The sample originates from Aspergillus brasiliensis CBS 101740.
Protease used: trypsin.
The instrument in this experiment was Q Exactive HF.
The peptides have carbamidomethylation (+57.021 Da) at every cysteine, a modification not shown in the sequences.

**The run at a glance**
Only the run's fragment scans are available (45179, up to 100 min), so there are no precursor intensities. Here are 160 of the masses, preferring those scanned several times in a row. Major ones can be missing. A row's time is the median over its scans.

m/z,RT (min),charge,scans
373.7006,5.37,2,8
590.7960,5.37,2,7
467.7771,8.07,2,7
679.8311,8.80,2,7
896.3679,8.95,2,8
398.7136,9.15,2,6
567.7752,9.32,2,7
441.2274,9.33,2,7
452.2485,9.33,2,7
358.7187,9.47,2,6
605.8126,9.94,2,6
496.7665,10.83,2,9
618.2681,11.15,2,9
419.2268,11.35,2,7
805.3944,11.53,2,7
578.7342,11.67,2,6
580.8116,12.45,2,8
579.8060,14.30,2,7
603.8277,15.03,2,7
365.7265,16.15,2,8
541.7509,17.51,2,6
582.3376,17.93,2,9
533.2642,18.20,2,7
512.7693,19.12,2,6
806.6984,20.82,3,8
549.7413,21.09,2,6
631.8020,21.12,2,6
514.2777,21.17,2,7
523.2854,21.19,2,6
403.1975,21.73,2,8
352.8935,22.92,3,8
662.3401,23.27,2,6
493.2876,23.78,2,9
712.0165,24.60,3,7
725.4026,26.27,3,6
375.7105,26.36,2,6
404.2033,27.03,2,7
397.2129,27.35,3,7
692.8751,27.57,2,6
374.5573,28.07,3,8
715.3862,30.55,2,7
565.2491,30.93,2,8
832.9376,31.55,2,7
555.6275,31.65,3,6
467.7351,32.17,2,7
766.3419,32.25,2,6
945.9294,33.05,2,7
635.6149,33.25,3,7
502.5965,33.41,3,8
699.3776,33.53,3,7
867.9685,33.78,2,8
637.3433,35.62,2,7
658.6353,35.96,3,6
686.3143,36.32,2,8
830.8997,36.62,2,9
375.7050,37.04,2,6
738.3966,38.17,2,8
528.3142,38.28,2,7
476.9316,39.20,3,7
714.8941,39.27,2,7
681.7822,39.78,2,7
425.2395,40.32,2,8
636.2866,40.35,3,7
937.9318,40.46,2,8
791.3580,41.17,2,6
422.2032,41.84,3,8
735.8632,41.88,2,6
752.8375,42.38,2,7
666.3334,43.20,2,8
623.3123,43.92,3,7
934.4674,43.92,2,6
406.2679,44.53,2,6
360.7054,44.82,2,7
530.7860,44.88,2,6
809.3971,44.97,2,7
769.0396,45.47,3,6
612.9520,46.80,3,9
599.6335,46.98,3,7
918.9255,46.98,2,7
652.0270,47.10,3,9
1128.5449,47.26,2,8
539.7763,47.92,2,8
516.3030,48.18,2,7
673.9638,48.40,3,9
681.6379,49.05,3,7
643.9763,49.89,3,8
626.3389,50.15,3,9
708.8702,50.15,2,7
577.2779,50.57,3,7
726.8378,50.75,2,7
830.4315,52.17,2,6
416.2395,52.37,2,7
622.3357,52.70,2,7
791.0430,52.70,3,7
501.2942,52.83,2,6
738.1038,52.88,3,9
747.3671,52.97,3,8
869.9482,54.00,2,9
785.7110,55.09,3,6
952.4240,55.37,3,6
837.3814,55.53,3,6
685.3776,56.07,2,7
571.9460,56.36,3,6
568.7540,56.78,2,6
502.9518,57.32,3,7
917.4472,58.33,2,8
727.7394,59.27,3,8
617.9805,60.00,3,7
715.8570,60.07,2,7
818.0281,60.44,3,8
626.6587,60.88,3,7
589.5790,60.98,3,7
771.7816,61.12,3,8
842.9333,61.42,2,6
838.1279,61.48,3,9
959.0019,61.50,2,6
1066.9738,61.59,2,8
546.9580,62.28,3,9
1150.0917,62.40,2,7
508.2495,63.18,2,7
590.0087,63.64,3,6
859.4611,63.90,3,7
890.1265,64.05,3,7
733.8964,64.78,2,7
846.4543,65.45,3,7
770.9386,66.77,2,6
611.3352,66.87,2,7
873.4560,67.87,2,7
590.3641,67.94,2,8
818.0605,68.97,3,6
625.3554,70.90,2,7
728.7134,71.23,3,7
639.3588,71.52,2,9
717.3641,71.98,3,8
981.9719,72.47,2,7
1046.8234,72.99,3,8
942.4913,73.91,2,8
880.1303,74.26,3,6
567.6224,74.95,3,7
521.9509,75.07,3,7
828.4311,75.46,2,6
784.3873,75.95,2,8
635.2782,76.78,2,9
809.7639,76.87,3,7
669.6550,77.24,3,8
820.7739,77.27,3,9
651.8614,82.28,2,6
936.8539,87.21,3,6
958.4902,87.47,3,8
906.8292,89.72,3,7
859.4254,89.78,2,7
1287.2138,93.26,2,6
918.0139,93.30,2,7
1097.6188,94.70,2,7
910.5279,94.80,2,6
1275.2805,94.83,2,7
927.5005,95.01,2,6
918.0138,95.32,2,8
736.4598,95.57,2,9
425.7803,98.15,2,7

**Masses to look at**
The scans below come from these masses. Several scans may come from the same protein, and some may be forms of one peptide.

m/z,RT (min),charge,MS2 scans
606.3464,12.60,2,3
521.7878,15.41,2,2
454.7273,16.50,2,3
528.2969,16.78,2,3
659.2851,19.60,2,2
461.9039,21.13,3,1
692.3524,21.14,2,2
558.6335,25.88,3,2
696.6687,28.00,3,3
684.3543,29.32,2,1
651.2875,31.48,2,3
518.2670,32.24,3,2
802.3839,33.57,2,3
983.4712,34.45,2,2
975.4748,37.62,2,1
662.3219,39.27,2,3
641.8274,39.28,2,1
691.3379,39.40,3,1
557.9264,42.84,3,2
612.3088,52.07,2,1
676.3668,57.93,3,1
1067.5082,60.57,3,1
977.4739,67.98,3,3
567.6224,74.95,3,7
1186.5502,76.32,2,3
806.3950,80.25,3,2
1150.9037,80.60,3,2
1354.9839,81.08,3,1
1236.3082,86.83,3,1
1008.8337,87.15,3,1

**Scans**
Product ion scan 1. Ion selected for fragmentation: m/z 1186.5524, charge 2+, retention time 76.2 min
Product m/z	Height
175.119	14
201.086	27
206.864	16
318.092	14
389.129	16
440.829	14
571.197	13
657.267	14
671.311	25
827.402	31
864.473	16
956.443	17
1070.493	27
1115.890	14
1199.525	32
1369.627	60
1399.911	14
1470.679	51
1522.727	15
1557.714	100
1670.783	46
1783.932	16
Sequences that fit: {"AEASDDLLSTGIENEGVGFYER": "99%"}
Protein: Nephrocystin 3-like N-terminal domain-containing protein (ASPBRDRAFT_211648, A0A1L9U3L0)
Fragment annotation: 175.119 y1, 201.086 b2, 318.092 int(SDD), 389.129 int(ASDD), 571.197 b6-H2O, 671.311 y5, 827.402 y7, 956.443 y8, 1070.493 y9, 1199.525 y10, 1369.627 y12, 1470.679 y13, 1557.714 y14, 1670.783 y15

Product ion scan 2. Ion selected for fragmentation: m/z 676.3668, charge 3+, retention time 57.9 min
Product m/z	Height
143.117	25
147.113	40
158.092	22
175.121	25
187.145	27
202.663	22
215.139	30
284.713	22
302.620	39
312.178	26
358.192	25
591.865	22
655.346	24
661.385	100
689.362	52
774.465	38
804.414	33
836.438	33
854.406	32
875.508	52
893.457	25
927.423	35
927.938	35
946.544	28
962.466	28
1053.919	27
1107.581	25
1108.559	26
Sequences that fit: {"KSCISLFGSTATITIQATK": "90%"}
Protein: Nephrocystin 3-like N-terminal domain-containing protein (ASPBRDRAFT_211648, A0A1L9U3L0)
Fragment annotation: 147.113 y1, 187.145 int(TI-CO), 215.139 int(TI), 661.385 y6, 689.362 b6, 774.465 y7, 836.438 b7, 875.508 y8, 893.457 b8, 946.544 y9, 962.466 b9-H2O

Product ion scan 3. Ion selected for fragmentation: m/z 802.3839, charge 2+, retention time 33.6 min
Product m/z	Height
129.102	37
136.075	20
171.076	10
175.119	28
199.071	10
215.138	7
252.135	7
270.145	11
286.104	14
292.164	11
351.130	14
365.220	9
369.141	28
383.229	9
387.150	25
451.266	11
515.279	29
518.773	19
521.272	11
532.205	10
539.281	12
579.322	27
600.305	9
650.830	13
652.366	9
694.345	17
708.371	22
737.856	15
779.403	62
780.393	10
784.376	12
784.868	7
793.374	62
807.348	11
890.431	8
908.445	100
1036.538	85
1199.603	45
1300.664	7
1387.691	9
Sequences that fit: {"ESSTYKEAEQYIR": "99%"}
Protein: Nephrocystin 3-like N-terminal domain-containing protein (ASPBRDRAFT_211648, A0A1L9U3L0)
Fragment annotation: 136.075 imm Y, 175.119 y1, 199.071 b2-H2O, 286.104 b3-H2O, 292.164 int(YK), 387.150 b4-H2O, 451.266 y3, 518.773 y8++, 579.322 y4, 600.305 y9++, 650.830 y10++, 694.345 y11++, 708.371 y5, 737.856 y12++, 779.403 y6, 793.374 precursor-H2O++, 807.348 b7-H2O, 890.431 y7-H2O, 908.445 y7, 1036.538 y8, 1199.603 y9, 1387.691 y11

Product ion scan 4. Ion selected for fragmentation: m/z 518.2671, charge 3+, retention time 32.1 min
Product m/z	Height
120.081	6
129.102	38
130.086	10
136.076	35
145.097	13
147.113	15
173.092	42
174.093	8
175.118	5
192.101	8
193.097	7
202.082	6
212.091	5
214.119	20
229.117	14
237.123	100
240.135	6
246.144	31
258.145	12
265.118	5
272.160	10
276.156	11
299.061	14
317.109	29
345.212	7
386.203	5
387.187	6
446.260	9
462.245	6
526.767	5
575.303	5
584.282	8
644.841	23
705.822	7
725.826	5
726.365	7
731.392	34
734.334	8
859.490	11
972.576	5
Sequences that fit: {"TYSNDLKGVEGIEK": "99%"}
Protein: Nephrocystin 3-like N-terminal domain-containing protein (ASPBRDRAFT_211648, A0A1L9U3L0)
Fragment annotation: 129.102 y1-H2O, 130.086 y1-NH3, 136.076 imm Y, 147.113 y1, 202.082 int(SN), 229.117 int(DL), 237.123 a2, 258.145 y2-H2O, 265.118 b2, 276.156 y2, 317.109 int(SND), 446.260 y4, 575.303 y5, 644.841 y12++, 726.365 y13++, 731.392 y7, 859.490 y8, 972.576 y9

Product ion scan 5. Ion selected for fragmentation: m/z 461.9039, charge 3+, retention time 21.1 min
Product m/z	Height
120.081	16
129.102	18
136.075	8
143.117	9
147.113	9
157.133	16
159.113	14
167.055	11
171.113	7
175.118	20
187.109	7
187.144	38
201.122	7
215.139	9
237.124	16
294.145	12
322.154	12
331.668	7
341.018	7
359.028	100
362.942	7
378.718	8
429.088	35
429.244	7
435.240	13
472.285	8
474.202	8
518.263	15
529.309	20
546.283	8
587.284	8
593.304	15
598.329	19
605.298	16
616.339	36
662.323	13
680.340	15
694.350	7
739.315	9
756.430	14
Sequences that fit: {"KEM[+15.9949]LSVSGTIM[+15.9949]R": "99%"}
Protein: Nephrocystin 3-like N-terminal domain-containing protein (ASPBRDRAFT_211648, A0A1L9U3L0)
Fragment annotation: 175.118 y1, 294.145 b5-H2O++, 322.154 y2, 331.668 y6-H2O++, 435.240 y3, 472.285 y4-CH4SO, 518.263 b4, 529.309 y5-CH4SO, 587.284 b5-H2O, 593.304 y5, 605.298 b5, 616.339 y6-CH4SO, 662.323 y6-H2O, 680.340 y6

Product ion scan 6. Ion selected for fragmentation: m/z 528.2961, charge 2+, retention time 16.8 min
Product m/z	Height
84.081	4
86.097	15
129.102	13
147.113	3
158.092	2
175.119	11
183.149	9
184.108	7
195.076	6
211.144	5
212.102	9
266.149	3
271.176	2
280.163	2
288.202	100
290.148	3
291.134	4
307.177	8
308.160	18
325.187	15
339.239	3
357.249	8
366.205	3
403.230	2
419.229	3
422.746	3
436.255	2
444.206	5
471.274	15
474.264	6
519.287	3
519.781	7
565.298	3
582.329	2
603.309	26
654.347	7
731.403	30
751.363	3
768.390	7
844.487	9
Sequences that fit: {"NPLKEADIR": "99%"}
Protein: Nephrocystin 3-like N-terminal domain-containing protein (ASPBRDRAFT_211648, A0A1L9U3L0)
Fragment annotation: 84.081 imm K-NH3, 86.097 imm L/I, 158.092 y1-NH3, 175.119 y1, 183.149 int(PL-CO), 184.108 a2, 195.076 b2-NH3, 211.144 int(PL), 212.102 b2, 271.176 y2-NH3, 288.202 y2, 307.177 b3-H2O, 308.160 b3-NH3, 325.187 b3, 339.239 int(PLK), 366.205 y6++, 403.230 y3, 422.746 y7++, 436.255 b4-NH3, 444.206 int(KEAD), 471.274 y8++, 474.264 y4, 519.287 precursor-H2O++, 519.781 precursor-NH3++, 565.298 b5-NH3, 582.329 b5, 603.309 y5, 654.347 int(PLKEAD), 731.403 y6, 751.363 b7-NH3, 768.390 b7, 844.487 y7

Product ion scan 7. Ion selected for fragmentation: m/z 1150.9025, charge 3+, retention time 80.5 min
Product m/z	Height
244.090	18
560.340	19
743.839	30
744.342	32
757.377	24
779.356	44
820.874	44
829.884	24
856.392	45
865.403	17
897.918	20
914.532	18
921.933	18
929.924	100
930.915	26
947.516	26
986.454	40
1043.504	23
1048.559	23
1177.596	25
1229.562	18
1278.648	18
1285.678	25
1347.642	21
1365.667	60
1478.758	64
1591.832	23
Sequences that fit: {"RGETHM[+15.9949]AVSMLQEATAEILSTETSATQLSAAAK with an M+1 precursor": "50%", "RGETHMAVSM[+15.9949]LQEATAEILSTETSATQLSAAAK with an M+1 precursor": "35%"}
The site of the modification is ambiguous.
Protein: Nephrocystin 3-like N-terminal domain-containing protein (ASPBRDRAFT_211648, A0A1L9U3L0)
Fragment annotation (top candidate): 560.340 y6, 743.839 b13++, 744.342 b13++ isotope, 779.356 b14++, 820.874 b15-H2O++, 829.884 b15++, 856.392 b16-H2O++, 865.403 b16++, 929.924 b17++, 947.516 y10, 986.454 b18++, 1048.559 y11, 1177.596 y12, 1229.562 b11, 1278.648 y13, 1365.667 y14, 1478.758 y15, 1591.832 y16

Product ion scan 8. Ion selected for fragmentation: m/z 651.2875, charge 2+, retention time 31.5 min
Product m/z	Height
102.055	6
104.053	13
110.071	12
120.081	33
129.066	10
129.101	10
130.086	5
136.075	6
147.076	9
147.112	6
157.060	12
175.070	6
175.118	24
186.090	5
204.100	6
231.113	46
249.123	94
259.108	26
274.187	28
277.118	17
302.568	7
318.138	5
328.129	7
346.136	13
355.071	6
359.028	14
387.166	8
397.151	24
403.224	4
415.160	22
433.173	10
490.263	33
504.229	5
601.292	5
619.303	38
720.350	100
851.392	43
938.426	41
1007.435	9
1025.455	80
Sequences that fit: {"EFSSMTESEVR": "99%"}
Protein: Nephrocystin 3-like N-terminal domain-containing protein (ASPBRDRAFT_211648, A0A1L9U3L0)
Fragment annotation: 102.055 a1, 104.053 imm M, 120.081 imm F, 147.076 int(SS-CO), 157.060 int(SS-H2O), 175.070 int(SS), 175.118 y1, 249.123 a2, 259.108 b2-H2O, 274.187 y2, 277.118 b2, 346.136 b3-H2O, 433.173 b4-H2O, 490.263 y4, 504.229 y9-H2O++, 601.292 y5-H2O, 619.303 y5, 720.350 y6, 851.392 y7, 938.426 y8, 1007.435 y9-H2O, 1025.455 y9

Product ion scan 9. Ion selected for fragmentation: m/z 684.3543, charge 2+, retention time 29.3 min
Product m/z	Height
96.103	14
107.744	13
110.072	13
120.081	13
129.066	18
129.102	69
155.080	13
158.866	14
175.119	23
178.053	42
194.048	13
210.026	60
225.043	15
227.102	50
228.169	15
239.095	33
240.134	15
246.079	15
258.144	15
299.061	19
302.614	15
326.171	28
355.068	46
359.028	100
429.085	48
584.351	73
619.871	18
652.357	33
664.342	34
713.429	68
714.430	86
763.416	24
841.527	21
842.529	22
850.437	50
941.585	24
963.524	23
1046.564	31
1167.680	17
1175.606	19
Sequences that fit: {"KEM[+15.9949]LSVSGTIMR": "90%"}
Protein: Nephrocystin 3-like N-terminal domain-containing protein (ASPBRDRAFT_211648, A0A1L9U3L0)
Fragment annotation: 175.119 y1, 240.134 b2-H2O, 258.144 b2, 652.357 precursor-CH4SO++, 664.342 y6, 763.416 y7, 850.437 y8, 963.524 y9, 1046.564 y10-CH4SO, 1175.606 y11-CH4SO

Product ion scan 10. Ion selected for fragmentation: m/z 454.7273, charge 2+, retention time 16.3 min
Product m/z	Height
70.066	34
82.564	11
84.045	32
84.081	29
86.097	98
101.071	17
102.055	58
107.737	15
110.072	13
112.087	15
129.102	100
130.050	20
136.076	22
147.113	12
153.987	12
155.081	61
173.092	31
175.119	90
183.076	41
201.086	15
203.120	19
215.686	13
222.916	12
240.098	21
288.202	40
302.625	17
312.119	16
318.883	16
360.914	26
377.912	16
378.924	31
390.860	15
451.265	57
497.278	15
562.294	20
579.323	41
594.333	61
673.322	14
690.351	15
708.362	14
Relative to scan 3, the neutral mass is about 695.31 Da lighter. Shared peaks include scan 3's y1, y3, y4 and y5.
Sequences that fit: {"EAEQYIR": "99%"}
Protein: Nephrocystin 3-like N-terminal domain-containing protein (ASPBRDRAFT_211648, A0A1L9U3L0)
Fragment annotation: 84.045 imm E-H2O, 86.097 imm L/I, 101.071 imm Q, 102.055 a1, 112.087 imm R-NH3, 136.076 imm Y, 173.092 a2, 175.119 y1, 183.076 b2-H2O, 201.086 b2, 288.202 y2, 312.119 b3-H2O, 451.265 y3, 562.294 y4-NH3, 579.323 y4, 690.351 y5-H2O, 708.362 y5

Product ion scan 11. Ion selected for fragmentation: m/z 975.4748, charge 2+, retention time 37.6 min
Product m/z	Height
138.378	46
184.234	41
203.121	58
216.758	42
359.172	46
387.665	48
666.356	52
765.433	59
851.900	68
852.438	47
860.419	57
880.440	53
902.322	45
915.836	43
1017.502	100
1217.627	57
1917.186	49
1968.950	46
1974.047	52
Sequences that fit: {"MVQSDTASIHDVTVQYR": "90%"}
Protein: Nephrocystin 3-like N-terminal domain-containing protein (ASPBRDRAFT_211648, A0A1L9U3L0)
Fragment annotation: 203.121 a2, 359.172 b3, 666.356 y5, 765.433 y6, 851.900 y15-NH3++, 860.419 y15++, 880.440 y7, 1017.502 y8, 1217.627 y10

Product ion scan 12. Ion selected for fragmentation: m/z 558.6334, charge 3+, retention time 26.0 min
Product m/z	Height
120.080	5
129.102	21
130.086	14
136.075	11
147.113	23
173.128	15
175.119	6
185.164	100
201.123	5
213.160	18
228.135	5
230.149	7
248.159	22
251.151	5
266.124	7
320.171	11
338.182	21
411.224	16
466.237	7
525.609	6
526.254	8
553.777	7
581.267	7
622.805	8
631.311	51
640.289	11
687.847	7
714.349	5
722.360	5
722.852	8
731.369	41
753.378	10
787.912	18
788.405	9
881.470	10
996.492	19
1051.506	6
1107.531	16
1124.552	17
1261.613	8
Sequences that fit: {"VISIHQDKLNDYTK": "99%"}
Protein: Nephrocystin 3-like N-terminal domain-containing protein (ASPBRDRAFT_211648, A0A1L9U3L0)
Fragment annotation: 129.102 y1-H2O, 130.086 y1-NH3, 136.075 imm Y, 147.113 y1, 173.128 int(IS-CO), 185.164 a2, 201.123 int(IS), 213.160 b2, 228.135 int(LN), 230.149 y2-H2O, 248.159 y2, 251.151 int(IH), 266.124 int(HQ), 320.171 int(SIH-H2O), 338.182 int(SIH), 411.224 y3, 466.237 int(SIHQ), 525.609 y13+++, 526.254 y4, 553.777 y9-H2O++, 622.805 y10-NH3++, 631.311 y10++, 640.289 y5, 687.847 y11++, 722.360 y12-H2O++, 722.852 y12-NH3++, 731.369 y12++, 753.378 y6, 787.912 y13++, 881.470 y7, 996.492 y8, 1107.531 y9-NH3, 1124.552 y9, 1261.613 y10

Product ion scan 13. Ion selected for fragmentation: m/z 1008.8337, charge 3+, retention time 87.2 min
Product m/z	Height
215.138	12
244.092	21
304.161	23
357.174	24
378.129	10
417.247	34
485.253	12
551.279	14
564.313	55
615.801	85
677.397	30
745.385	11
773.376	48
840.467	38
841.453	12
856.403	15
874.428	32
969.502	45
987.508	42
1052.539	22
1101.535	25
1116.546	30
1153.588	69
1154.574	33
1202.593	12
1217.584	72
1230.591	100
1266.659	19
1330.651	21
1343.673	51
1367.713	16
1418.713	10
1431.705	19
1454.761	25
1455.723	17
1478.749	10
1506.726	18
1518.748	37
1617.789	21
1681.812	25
Sequences that fit: {"VREDSSVTLNEIYSTLTM[+15.9949]EYLFLER": "99%"}
Protein: Nephrocystin 3-like N-terminal domain-containing protein (ASPBRDRAFT_211648, A0A1L9U3L0)
Fragment annotation: 215.138 int(TL), 244.092 int(NE), 304.161 y2, 357.174 int(LNE), 378.129 int(TM[+15.9949]E), 417.247 y3, 485.253 y7++, 551.279 b10++, 564.313 y4, 615.801 b11++, 677.397 y5, 745.385 a7, 773.376 b7, 840.467 y6, 874.428 b8, 969.502 y7, 987.508 b9, 1052.539 y8-CH4SO, 1116.546 y8, 1153.588 y9-CH4SO, 1202.593 a11, 1217.584 y9, 1230.591 b11, 1343.673 b12, 1367.713 y11-CH4SO, 1431.705 y11, 1478.749 a13, 1506.726 b13, 1518.748 y12, 1681.812 y13

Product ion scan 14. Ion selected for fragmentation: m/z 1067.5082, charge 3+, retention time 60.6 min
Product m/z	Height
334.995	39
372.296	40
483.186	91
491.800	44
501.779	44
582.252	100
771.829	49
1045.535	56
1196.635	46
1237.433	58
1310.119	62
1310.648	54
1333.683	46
Sequences that fit: {"DTHEVWNTQGNQEISQHQFQYTLALGR": "60%"}
Protein: Nephrocystin 3-like N-terminal domain-containing protein (ASPBRDRAFT_211648, A0A1L9U3L0), if the peptide is right
Fragment annotation: 483.186 b4, 582.252 b5, 1045.535 y18++, 1196.635 y10, 1310.119 y22++, 1333.683 y11

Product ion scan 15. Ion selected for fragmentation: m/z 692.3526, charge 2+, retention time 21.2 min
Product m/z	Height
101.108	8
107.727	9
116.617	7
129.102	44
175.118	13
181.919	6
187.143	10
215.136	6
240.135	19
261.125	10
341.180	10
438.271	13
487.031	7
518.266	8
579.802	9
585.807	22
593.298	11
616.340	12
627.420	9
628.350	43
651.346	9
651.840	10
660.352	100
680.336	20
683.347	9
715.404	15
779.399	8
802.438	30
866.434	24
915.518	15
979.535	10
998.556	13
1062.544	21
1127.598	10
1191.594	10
Same neutral mass as scan 5, in a different charge state and at about the same time. Recurring here: scan 5's b4, y1, y5 and y6.
Sequences that fit: {"KEM[+15.9949]LSVSGTIM[+15.9949]R": "99%"}
Protein: Nephrocystin 3-like N-terminal domain-containing protein (ASPBRDRAFT_211648, A0A1L9U3L0)
Fragment annotation: 101.108 a1, 175.118 y1, 240.135 b2-H2O, 341.180 b3-CH4SO, 518.266 b4, 593.298 y5, 616.340 y6-CH4SO, 660.352 precursor-CH4SO++, 680.336 y6, 683.347 precursor-H2O++, 715.404 y7-CH4SO, 779.399 y7, 802.438 y8-CH4SO, 866.434 y8, 915.518 y9-CH4SO, 979.535 y9, 1062.544 b10, 1191.594 b11-H2O

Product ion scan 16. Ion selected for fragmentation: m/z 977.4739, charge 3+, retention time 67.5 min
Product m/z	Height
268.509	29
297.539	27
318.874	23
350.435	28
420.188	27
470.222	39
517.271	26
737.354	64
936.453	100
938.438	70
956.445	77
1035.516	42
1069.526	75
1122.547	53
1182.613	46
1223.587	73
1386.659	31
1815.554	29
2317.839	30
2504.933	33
Sequences that fit: {"HASTVEMTVLLSQM[+15.9949]YTSVAQGYQNQK": "90%"}
Protein: Nephrocystin 3-like N-terminal domain-containing protein (ASPBRDRAFT_211648, A0A1L9U3L0)
Fragment annotation: 420.188 b8-H2O++, 517.271 y4, 737.354 y6, 936.453 y8, 938.438 b9-H2O, 956.445 b9, 1035.516 y9, 1069.526 b10, 1122.547 y10, 1182.613 b11, 1223.587 y11, 1386.659 y12

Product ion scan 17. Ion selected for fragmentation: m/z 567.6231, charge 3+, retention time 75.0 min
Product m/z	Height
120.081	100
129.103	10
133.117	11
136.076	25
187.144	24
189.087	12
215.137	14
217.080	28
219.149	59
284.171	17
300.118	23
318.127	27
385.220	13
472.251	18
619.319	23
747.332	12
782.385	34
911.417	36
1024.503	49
Sequences that fit: {"VFSETILEYFSTHK": "99%"}
Protein: Nephrocystin 3-like N-terminal domain-containing protein (ASPBRDRAFT_211648, A0A1L9U3L0)
Fragment annotation: 120.081 imm F, 129.103 y1-H2O, 136.076 imm Y, 187.144 int(TI-CO), 189.087 int(ST), 215.137 int(TI), 217.080 int(SE), 219.149 a2, 284.171 y2, 300.118 int(SET-H2O), 318.127 int(SET), 385.220 y3, 472.251 y4, 619.319 y5, 782.385 y6, 911.417 y7, 1024.503 y8

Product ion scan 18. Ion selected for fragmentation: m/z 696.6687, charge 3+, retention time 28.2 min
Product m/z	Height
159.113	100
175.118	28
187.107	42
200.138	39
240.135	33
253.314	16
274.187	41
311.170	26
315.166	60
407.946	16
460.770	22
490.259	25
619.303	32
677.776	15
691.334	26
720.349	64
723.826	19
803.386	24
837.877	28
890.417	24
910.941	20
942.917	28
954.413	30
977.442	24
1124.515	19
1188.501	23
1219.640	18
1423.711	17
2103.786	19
Compared with scan 8, this peptide measures about 786.42 Da heavier. Recurring here: that scan's y1, y2, y4, y5 and y6.
Sequences that fit: {"SVQVTQKEFSSM[+15.9949]TESEVR": "99%"}
Protein: Nephrocystin 3-like N-terminal domain-containing protein (ASPBRDRAFT_211648, A0A1L9U3L0)
Fragment annotation: 159.113 a2, 175.118 y1, 187.107 b2, 274.187 y2, 315.166 b3, 490.259 y4, 619.303 y5, 720.349 y6, 803.386 y7-CH4SO, 837.877 y14++, 890.417 y8-CH4SO, 954.413 y8, 1124.515 y10-CH4SO, 1188.501 y10

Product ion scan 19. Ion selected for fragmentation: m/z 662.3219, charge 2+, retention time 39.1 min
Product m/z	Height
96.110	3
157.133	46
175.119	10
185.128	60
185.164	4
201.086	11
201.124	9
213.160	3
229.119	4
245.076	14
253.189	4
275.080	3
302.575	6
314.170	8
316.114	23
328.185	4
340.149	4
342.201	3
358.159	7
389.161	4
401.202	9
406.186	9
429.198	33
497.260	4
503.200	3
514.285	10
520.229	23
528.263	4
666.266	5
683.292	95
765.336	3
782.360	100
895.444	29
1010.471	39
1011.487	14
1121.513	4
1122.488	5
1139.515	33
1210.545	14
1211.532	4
Sequences that fit: {"LAEDIVYNCAR": "99%"}
Protein: Nephrocystin 3-like N-terminal domain-containing protein (ASPBRDRAFT_211648, A0A1L9U3L0)
Fragment annotation: 157.133 a2, 175.119 y1, 185.128 b2, 185.164 int(IV-CO), 201.086 int(AE), 201.124 int(DI-CO), 213.160 int(IV), 229.119 int(DI), 245.076 int(ED), 275.080 int(NC), 314.170 b3, 316.114 int(AED), 328.185 int(DIV), 340.149 int(EDI-H2O), 358.159 int(EDI), 389.161 y3-NH3, 401.202 a4, 406.186 y3, 429.198 b4, 503.200 y4-NH3, 520.229 y4, 666.266 y5-NH3, 683.292 y5, 765.336 y6-NH3, 782.360 y6, 895.444 y7, 1010.471 y8, 1121.513 y9-H2O, 1122.488 y9-NH3, 1139.515 y9, 1210.545 y10

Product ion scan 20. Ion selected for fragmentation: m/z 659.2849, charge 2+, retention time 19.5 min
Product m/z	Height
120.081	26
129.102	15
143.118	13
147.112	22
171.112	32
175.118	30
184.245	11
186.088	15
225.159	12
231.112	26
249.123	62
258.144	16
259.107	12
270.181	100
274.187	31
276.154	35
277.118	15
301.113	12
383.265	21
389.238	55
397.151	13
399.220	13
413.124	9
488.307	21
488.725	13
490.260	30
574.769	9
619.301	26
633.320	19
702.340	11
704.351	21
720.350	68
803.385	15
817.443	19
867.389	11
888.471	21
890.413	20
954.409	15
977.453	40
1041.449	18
Compared with scan 8, this peptide measures about 15.99 Da heavier. Recurring here: scan 8's b2, y1, y2, y4, y5 and y6. Moved by the same mass: scan 8's y7 to 867.389, y8 to 954.409, y9 to 1041.449.
Sequences that fit: {"EFSSM[+15.9949]TESEVR": "99%"}
Protein: Nephrocystin 3-like N-terminal domain-containing protein (ASPBRDRAFT_211648, A0A1L9U3L0)
Fragment annotation: 120.081 imm F, 175.118 y1, 249.123 a2, 259.107 b2-H2O, 274.187 y2, 277.118 b2, 490.260 y4, 619.301 y5, 702.340 y6-H2O, 720.350 y6, 803.385 y7-CH4SO, 867.389 y7, 890.413 y8-CH4SO, 954.409 y8, 977.453 y9-CH4SO, 1041.449 y9

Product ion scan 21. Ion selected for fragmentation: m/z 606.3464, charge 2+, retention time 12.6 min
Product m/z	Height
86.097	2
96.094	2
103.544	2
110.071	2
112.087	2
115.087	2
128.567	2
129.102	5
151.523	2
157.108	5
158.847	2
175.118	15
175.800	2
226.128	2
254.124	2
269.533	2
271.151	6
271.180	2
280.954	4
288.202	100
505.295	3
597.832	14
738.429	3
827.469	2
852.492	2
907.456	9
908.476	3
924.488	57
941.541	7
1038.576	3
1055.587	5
Against scan 6, the neutral mass is about 156.10 Da heavier. Shared peaks include that scan's y1 and y2. Moved by the same mass: that scan's b5 to 738.429 (b6 here), b7 to 924.488 (b8 here).
Sequences that fit: {"RNPLKEADIR": "99%"}
Protein: Nephrocystin 3-like N-terminal domain-containing protein (ASPBRDRAFT_211648, A0A1L9U3L0)
Fragment annotation: 86.097 imm L/I, 112.087 imm R-NH3, 157.108 y1-H2O, 175.118 y1, 254.124 b2-NH3, 271.151 b2, 271.180 y2-NH3, 288.202 y2, 597.832 precursor-NH3++, 738.429 b6, 827.469 y7-NH3, 907.456 b8-NH3, 924.488 b8, 941.541 y8, 1055.587 y9

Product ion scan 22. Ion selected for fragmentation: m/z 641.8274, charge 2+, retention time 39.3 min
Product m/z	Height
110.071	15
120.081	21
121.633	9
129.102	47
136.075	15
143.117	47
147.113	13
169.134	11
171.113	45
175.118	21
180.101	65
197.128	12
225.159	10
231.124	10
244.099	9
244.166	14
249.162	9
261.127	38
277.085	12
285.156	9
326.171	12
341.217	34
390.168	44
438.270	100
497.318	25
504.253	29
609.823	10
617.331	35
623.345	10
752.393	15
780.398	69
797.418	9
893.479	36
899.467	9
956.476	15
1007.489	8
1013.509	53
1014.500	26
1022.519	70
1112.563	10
Sequences that fit: {"LM[+15.9949]ELYLSQNR": "99%"}
Protein: Nephrocystin 3-like N-terminal domain-containing protein (ASPBRDRAFT_211648, A0A1L9U3L0)
Fragment annotation: 136.075 imm Y, 175.118 y1, 197.128 b2-CH4SO, 261.127 b2, 326.171 b3-CH4SO, 390.168 b3, 504.253 y4, 609.823 precursor-CH4SO++, 617.331 y5, 780.398 y6, 893.479 y7, 1022.519 y8
Apparently also in the isolation window: GLVGGFENAPPPK/2 at m/z 641.84, with 147.113 y1, 171.113 b2, 244.166 y2, 341.217 y3, 438.270 y4, 623.345 y6, 752.393 y7, 956.476 y9, 1112.563 y11

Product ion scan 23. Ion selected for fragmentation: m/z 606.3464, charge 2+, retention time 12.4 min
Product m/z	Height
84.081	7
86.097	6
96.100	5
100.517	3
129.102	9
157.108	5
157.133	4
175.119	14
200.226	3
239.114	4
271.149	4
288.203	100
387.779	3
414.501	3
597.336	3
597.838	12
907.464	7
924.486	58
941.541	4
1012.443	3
The same precursor as scan 21 and at about the same time. The peaks in common include that scan's b2, b8, y1, y2 and y8.
Sequences that fit: {"RNPLKEADIR": "90%"}
Protein: Nephrocystin 3-like N-terminal domain-containing protein (ASPBRDRAFT_211648, A0A1L9U3L0)
Fragment annotation: 84.081 imm K-NH3, 86.097 imm L/I, 157.108 y1-H2O, 175.119 y1, 271.149 b2, 288.203 y2, 597.336 precursor-H2O++, 907.464 b8-NH3, 924.486 b8, 941.541 y8

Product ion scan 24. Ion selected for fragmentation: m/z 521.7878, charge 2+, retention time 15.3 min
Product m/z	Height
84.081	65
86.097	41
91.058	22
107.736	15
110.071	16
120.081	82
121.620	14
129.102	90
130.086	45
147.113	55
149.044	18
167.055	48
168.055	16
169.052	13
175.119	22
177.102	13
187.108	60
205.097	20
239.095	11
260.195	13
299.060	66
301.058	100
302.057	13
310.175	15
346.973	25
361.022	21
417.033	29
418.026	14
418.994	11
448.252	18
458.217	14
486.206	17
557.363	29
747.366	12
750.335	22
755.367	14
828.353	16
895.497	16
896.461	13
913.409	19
Sequences that fit: {"FGGSHPTVLK": "99%"}
Protein: Nephrocystin 3-like N-terminal domain-containing protein (ASPBRDRAFT_211648, A0A1L9U3L0)
Fragment annotation: 84.081 imm K-NH3, 86.097 imm L/I, 110.071 imm H, 120.081 imm F, 129.102 y1-H2O, 130.086 y1-NH3, 147.113 y1, 177.102 a2, 205.097 b2, 260.195 y2, 448.252 y9++, 486.206 b5, 557.363 y5, 895.497 y9, 896.461 b9

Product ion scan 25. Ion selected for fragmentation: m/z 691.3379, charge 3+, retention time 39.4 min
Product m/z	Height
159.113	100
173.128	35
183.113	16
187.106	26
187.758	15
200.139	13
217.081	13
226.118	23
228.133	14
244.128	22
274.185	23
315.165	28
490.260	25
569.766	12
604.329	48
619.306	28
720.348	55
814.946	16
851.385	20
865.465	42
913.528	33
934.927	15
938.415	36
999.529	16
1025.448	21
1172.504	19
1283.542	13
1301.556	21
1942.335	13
Compared with scan 18, the neutral mass is about 15.99 Da lighter. The peaks in common include that scan's b2, b3, y2, y4, y5 and y6. Shifted by that mass: that scan's y8 to 938.415, y10 to 1172.504.
Sequences that fit: {"SVQVTQKEFSSMTESEVR": "99%"}
Protein: Nephrocystin 3-like N-terminal domain-containing protein (ASPBRDRAFT_211648, A0A1L9U3L0)
Fragment annotation: 159.113 a2, 187.106 b2, 200.139 int(VQ-CO), 217.081 int(ES), 228.133 int(VQ), 274.185 y2, 315.165 b3, 490.260 y4, 619.306 y5, 720.348 y6, 851.385 y7, 934.927 y16-NH3++, 938.415 y8, 1025.448 y9, 1172.504 y10, 1283.542 y11-H2O, 1301.556 y11

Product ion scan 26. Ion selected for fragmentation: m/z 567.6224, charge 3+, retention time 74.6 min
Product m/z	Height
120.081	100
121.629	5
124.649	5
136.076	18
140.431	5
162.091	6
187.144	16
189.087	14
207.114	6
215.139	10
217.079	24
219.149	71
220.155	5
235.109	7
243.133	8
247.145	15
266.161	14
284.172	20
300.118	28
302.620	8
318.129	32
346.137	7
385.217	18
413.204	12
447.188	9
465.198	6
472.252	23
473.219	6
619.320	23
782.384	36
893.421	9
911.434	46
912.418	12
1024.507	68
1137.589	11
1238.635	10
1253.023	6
Same precursor as scan 17 and at about the same time. Shared peaks include that scan's y2, y3, y4, y5, y6, y7 and y8.
Sequences that fit: {"VFSETILEYFSTHK": "99%"}
Protein: Nephrocystin 3-like N-terminal domain-containing protein (ASPBRDRAFT_211648, A0A1L9U3L0)
Fragment annotation: 120.081 imm F, 136.076 imm Y, 187.144 int(TI-CO), 189.087 int(ST), 207.114 int(FS-CO), 215.139 int(TI), 219.149 a2, 235.109 int(FS), 243.133 int(LE), 247.145 b2, 266.161 y2-H2O, 284.172 y2, 300.118 int(SET-H2O), 318.129 int(SET), 385.217 y3, 465.198 int(FSET), 472.252 y4, 619.320 y5, 782.384 y6, 893.421 y7-H2O, 911.434 y7, 1024.507 y8, 1137.589 y9, 1238.635 y10

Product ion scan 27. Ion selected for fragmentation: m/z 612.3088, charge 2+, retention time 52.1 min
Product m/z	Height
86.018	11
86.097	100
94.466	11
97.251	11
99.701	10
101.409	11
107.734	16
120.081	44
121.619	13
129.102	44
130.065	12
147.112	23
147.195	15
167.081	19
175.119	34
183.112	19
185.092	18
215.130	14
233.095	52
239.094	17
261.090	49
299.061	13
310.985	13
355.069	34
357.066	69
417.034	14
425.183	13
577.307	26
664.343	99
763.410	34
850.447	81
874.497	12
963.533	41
Against scan 9, this peptide measures about 144.09 Da lighter. Shared peaks include scan 9's y1, y6, y7, y8 and y9.
Sequences that fit: {"EMLSVSGTIMR": "99%"}
Protein: Nephrocystin 3-like N-terminal domain-containing protein (ASPBRDRAFT_211648, A0A1L9U3L0)
Fragment annotation: 86.097 imm L/I, 175.119 y1, 233.095 a2, 261.090 b2, 577.307 y5, 664.343 y6, 763.410 y7, 850.447 y8, 963.533 y9

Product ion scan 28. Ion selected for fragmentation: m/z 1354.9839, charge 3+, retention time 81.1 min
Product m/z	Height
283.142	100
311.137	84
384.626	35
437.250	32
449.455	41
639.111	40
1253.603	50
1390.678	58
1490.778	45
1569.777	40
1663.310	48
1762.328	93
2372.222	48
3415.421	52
Sequences that fit: {"YFIDPTSVSASEMEAGVISGLSSPASSPGVGAEEEGKYVR with an M+2 precursor": "60%"}
Protein: Nephrocystin 3-like N-terminal domain-containing protein (ASPBRDRAFT_211648, A0A1L9U3L0), if the peptide is right
Fragment annotation: 283.142 a2, 311.137 b2, 437.250 y3, 1390.678 y13, 1569.777 y32++

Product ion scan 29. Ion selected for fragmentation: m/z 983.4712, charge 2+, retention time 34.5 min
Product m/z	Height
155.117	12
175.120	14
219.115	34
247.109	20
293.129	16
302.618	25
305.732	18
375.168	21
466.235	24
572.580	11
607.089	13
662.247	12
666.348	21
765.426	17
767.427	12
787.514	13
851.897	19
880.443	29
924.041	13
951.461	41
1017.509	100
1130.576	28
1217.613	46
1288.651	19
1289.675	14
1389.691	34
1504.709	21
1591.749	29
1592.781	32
Against scan 11, the neutral mass is about 15.99 Da heavier. Shared peaks include scan 11's y5, y6, y7, y8 and y10. Shifted by that mass: that scan's b3 to 375.168.
Sequences that fit: {"M[+15.9949]VQSDTASIHDVTVQYR": "99%"}
Protein: Nephrocystin 3-like N-terminal domain-containing protein (ASPBRDRAFT_211648, A0A1L9U3L0)
Fragment annotation: 175.120 y1, 219.115 a2, 247.109 b2, 375.168 b3, 466.235 y3, 666.348 y5, 765.426 y6, 851.897 y15-NH3++, 880.443 y7, 951.461 precursor-CH4SO++, 1017.509 y8, 1130.576 y9, 1217.613 y10, 1288.651 y11, 1389.691 y12, 1504.709 y13, 1591.749 y14

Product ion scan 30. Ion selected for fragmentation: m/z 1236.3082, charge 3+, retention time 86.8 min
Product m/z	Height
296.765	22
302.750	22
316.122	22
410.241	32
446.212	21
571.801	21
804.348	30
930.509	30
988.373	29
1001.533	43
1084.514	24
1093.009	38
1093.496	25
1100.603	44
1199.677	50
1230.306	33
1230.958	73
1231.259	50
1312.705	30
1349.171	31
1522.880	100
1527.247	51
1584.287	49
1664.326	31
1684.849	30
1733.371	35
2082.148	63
Sequences that fit: {"QIVSILNKDSETCHPDAFEPLLVVATELLNQGR": "90%"}
Protein: Nephrocystin 3-like N-terminal domain-containing protein (ASPBRDRAFT_211648, A0A1L9U3L0)
Fragment annotation: 410.241 b4-H2O, 930.509 y8, 1001.533 y9, 1084.514 b19-NH3++, 1093.009 b19++, 1100.603 y10, 1199.677 y11, 1230.306 precursor-H2O+++, 1522.880 y14, 1527.247 y27++, 1733.371 y31++, 2082.148 y19

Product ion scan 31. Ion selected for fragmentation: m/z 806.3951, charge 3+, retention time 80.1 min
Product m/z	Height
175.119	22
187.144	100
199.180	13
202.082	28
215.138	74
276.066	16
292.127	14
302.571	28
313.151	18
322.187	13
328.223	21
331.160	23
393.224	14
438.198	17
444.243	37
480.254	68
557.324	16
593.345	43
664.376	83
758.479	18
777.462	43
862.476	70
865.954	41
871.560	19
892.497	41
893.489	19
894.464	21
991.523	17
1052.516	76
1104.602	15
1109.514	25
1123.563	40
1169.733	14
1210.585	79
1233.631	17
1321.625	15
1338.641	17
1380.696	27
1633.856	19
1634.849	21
Sequences that fit: {"TTQLLASSNYQSACDLALSAFR": "99%"}
Protein: Nephrocystin 3-like N-terminal domain-containing protein (ASPBRDRAFT_211648, A0A1L9U3L0)
Fragment annotation: 175.119 y1, 202.082 int(SN), 276.066 int(CD), 292.127 int(YQ), 313.151 b3-H2O, 322.187 y2, 331.160 b3, 393.224 y3, 444.243 b4, 480.254 y4, 557.324 b5, 593.345 y5, 664.376 y6, 777.462 y7, 892.497 y8, 1052.516 y9, 1123.563 y10, 1210.585 y11, 1321.625 y12-NH3, 1338.641 y12

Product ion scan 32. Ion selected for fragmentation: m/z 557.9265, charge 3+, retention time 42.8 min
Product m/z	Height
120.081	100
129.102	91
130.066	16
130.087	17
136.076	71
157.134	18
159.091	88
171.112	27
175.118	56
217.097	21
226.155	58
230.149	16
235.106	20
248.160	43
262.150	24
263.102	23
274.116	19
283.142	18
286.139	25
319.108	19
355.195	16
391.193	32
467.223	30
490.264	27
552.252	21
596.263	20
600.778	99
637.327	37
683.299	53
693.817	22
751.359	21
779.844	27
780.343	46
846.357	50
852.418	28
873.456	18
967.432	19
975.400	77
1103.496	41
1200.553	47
Sequences that fit: {"LGDWPKEYSEYER": "99%"}
Protein: Nephrocystin 3-like N-terminal domain-containing protein (ASPBRDRAFT_211648, A0A1L9U3L0)
Fragment annotation: 136.076 imm Y, 159.091 imm W, 171.112 b2, 175.118 y1, 226.155 int(PK), 286.139 b3, 355.195 int(PKE), 467.223 y3, 552.252 y8++, 596.263 y4, 600.778 y9++, 683.299 y5, 693.817 y10++, 779.844 y12++, 780.343 y12++ isotope, 846.357 y6, 975.400 y7, 1103.496 y8, 1200.553 y9

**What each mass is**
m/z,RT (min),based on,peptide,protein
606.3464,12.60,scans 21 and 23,RNPLKEADIR,Nephrocystin 3-like N-terminal domain-containing protein (A0A1L9U3L0)
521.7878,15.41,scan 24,FGGSHPTVLK,Nephrocystin 3-like N-terminal domain-containing protein (A0A1L9U3L0)
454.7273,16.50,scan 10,EAEQYIR,Nephrocystin 3-like N-terminal domain-containing protein (A0A1L9U3L0)
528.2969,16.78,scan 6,NPLKEADIR,Nephrocystin 3-like N-terminal domain-containing protein (A0A1L9U3L0)
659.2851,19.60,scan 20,EFSSM[+15.9949]TESEVR,Nephrocystin 3-like N-terminal domain-containing protein (A0A1L9U3L0)
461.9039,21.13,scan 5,KEM[+15.9949]LSVSGTIM[+15.9949]R,Nephrocystin 3-like N-terminal domain-containing protein (A0A1L9U3L0)
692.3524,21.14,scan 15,KEM[+15.9949]LSVSGTIM[+15.9949]R,Nephrocystin 3-like N-terminal domain-containing protein (A0A1L9U3L0)
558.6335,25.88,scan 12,VISIHQDKLNDYTK,Nephrocystin 3-like N-terminal domain-containing protein (A0A1L9U3L0)
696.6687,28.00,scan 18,SVQVTQKEFSSM[+15.9949]TESEVR,Nephrocystin 3-like N-terminal domain-containing protein (A0A1L9U3L0)
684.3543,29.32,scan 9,KEM[+15.9949]LSVSGTIMR,Nephrocystin 3-like N-terminal domain-containing protein (A0A1L9U3L0)
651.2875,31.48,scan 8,EFSSMTESEVR,Nephrocystin 3-like N-terminal domain-containing protein (A0A1L9U3L0)
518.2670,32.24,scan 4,TYSNDLKGVEGIEK,Nephrocystin 3-like N-terminal domain-containing protein (A0A1L9U3L0)
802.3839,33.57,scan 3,ESSTYKEAEQYIR,Nephrocystin 3-like N-terminal domain-containing protein (A0A1L9U3L0)
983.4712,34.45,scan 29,M[+15.9949]VQSDTASIHDVTVQYR,Nephrocystin 3-like N-terminal domain-containing protein (A0A1L9U3L0)
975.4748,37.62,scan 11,MVQSDTASIHDVTVQYR,Nephrocystin 3-like N-terminal domain-containing protein (A0A1L9U3L0)
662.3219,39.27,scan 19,LAEDIVYNCAR,Nephrocystin 3-like N-terminal domain-containing protein (A0A1L9U3L0)
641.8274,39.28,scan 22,LM[+15.9949]ELYLSQNR,Nephrocystin 3-like N-terminal domain-containing protein (A0A1L9U3L0)
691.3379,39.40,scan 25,SVQVTQKEFSSMTESEVR,Nephrocystin 3-like N-terminal domain-containing protein (A0A1L9U3L0)
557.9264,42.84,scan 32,LGDWPKEYSEYER,Nephrocystin 3-like N-terminal domain-containing protein (A0A1L9U3L0)
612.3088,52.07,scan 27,EMLSVSGTIMR,Nephrocystin 3-like N-terminal domain-containing protein (A0A1L9U3L0)
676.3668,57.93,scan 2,KSCISLFGSTATITIQATK,Nephrocystin 3-like N-terminal domain-containing protein (A0A1L9U3L0)
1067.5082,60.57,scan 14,DTHEVWNTQGNQEISQHQFQYTLALGR (uncertain),"Nephrocystin 3-like N-terminal domain-containing protein (A0A1L9U3L0), if the peptide is right"
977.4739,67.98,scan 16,HASTVEMTVLLSQM[+15.9949]YTSVAQGYQNQK,Nephrocystin 3-like N-terminal domain-containing protein (A0A1L9U3L0)
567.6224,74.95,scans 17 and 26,VFSETILEYFSTHK,Nephrocystin 3-like N-terminal domain-containing protein (A0A1L9U3L0)
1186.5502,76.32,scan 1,AEASDDLLSTGIENEGVGFYER,Nephrocystin 3-like N-terminal domain-containing protein (A0A1L9U3L0)
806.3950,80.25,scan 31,TTQLLASSNYQSACDLALSAFR,Nephrocystin 3-like N-terminal domain-containing protein (A0A1L9U3L0)
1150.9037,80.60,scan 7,RGETHM[+15.9949]AVSMLQEATAEILSTETSATQLSAAAK with an M+1 precursor (site uncertain),Nephrocystin 3-like N-terminal domain-containing protein (A0A1L9U3L0)
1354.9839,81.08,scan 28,YFIDPTSVSASEMEAGVISGLSSPASSPGVGAEEEGKYVR with an M+2 precursor (uncertain),"Nephrocystin 3-like N-terminal domain-containing protein (A0A1L9U3L0), if the peptide is right"
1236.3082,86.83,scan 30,QIVSILNKDSETCHPDAFEPLLVVATELLNQGR,Nephrocystin 3-like N-terminal domain-containing protein (A0A1L9U3L0)
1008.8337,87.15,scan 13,VREDSSVTLNEIYSTLTM[+15.9949]EYLFLER,Nephrocystin 3-like N-terminal domain-containing protein (A0A1L9U3L0)

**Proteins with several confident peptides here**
- Scans 1, 2, 3, 4, 5, 6, 7, 8, 9, 10, 11, 12, 13, 15, 16, 17, 18, 19, 20, 21, 22, 23, 24, 25, 26, 27, 29, 30, 31 and 32: 23 peptides of Nephrocystin 3-like N-terminal domain-containing protein (ASPBRDRAFT_211648, A0A1L9U3L0). These scans cover residues 1077-1089, 1132-1141, 1193-1202, 1240-1253, 1255-1264, 1285-1317, 1360-1395, 1445-1462, 1500-1532, 1593-1617, 1680-1693, 1709-1730, 1769-1780, 1873-1883, 1889-1914, 1989-2001, 2009-2022 and 2033-2054 of its 2059 residues. Scans 14 and 28 may belong here too.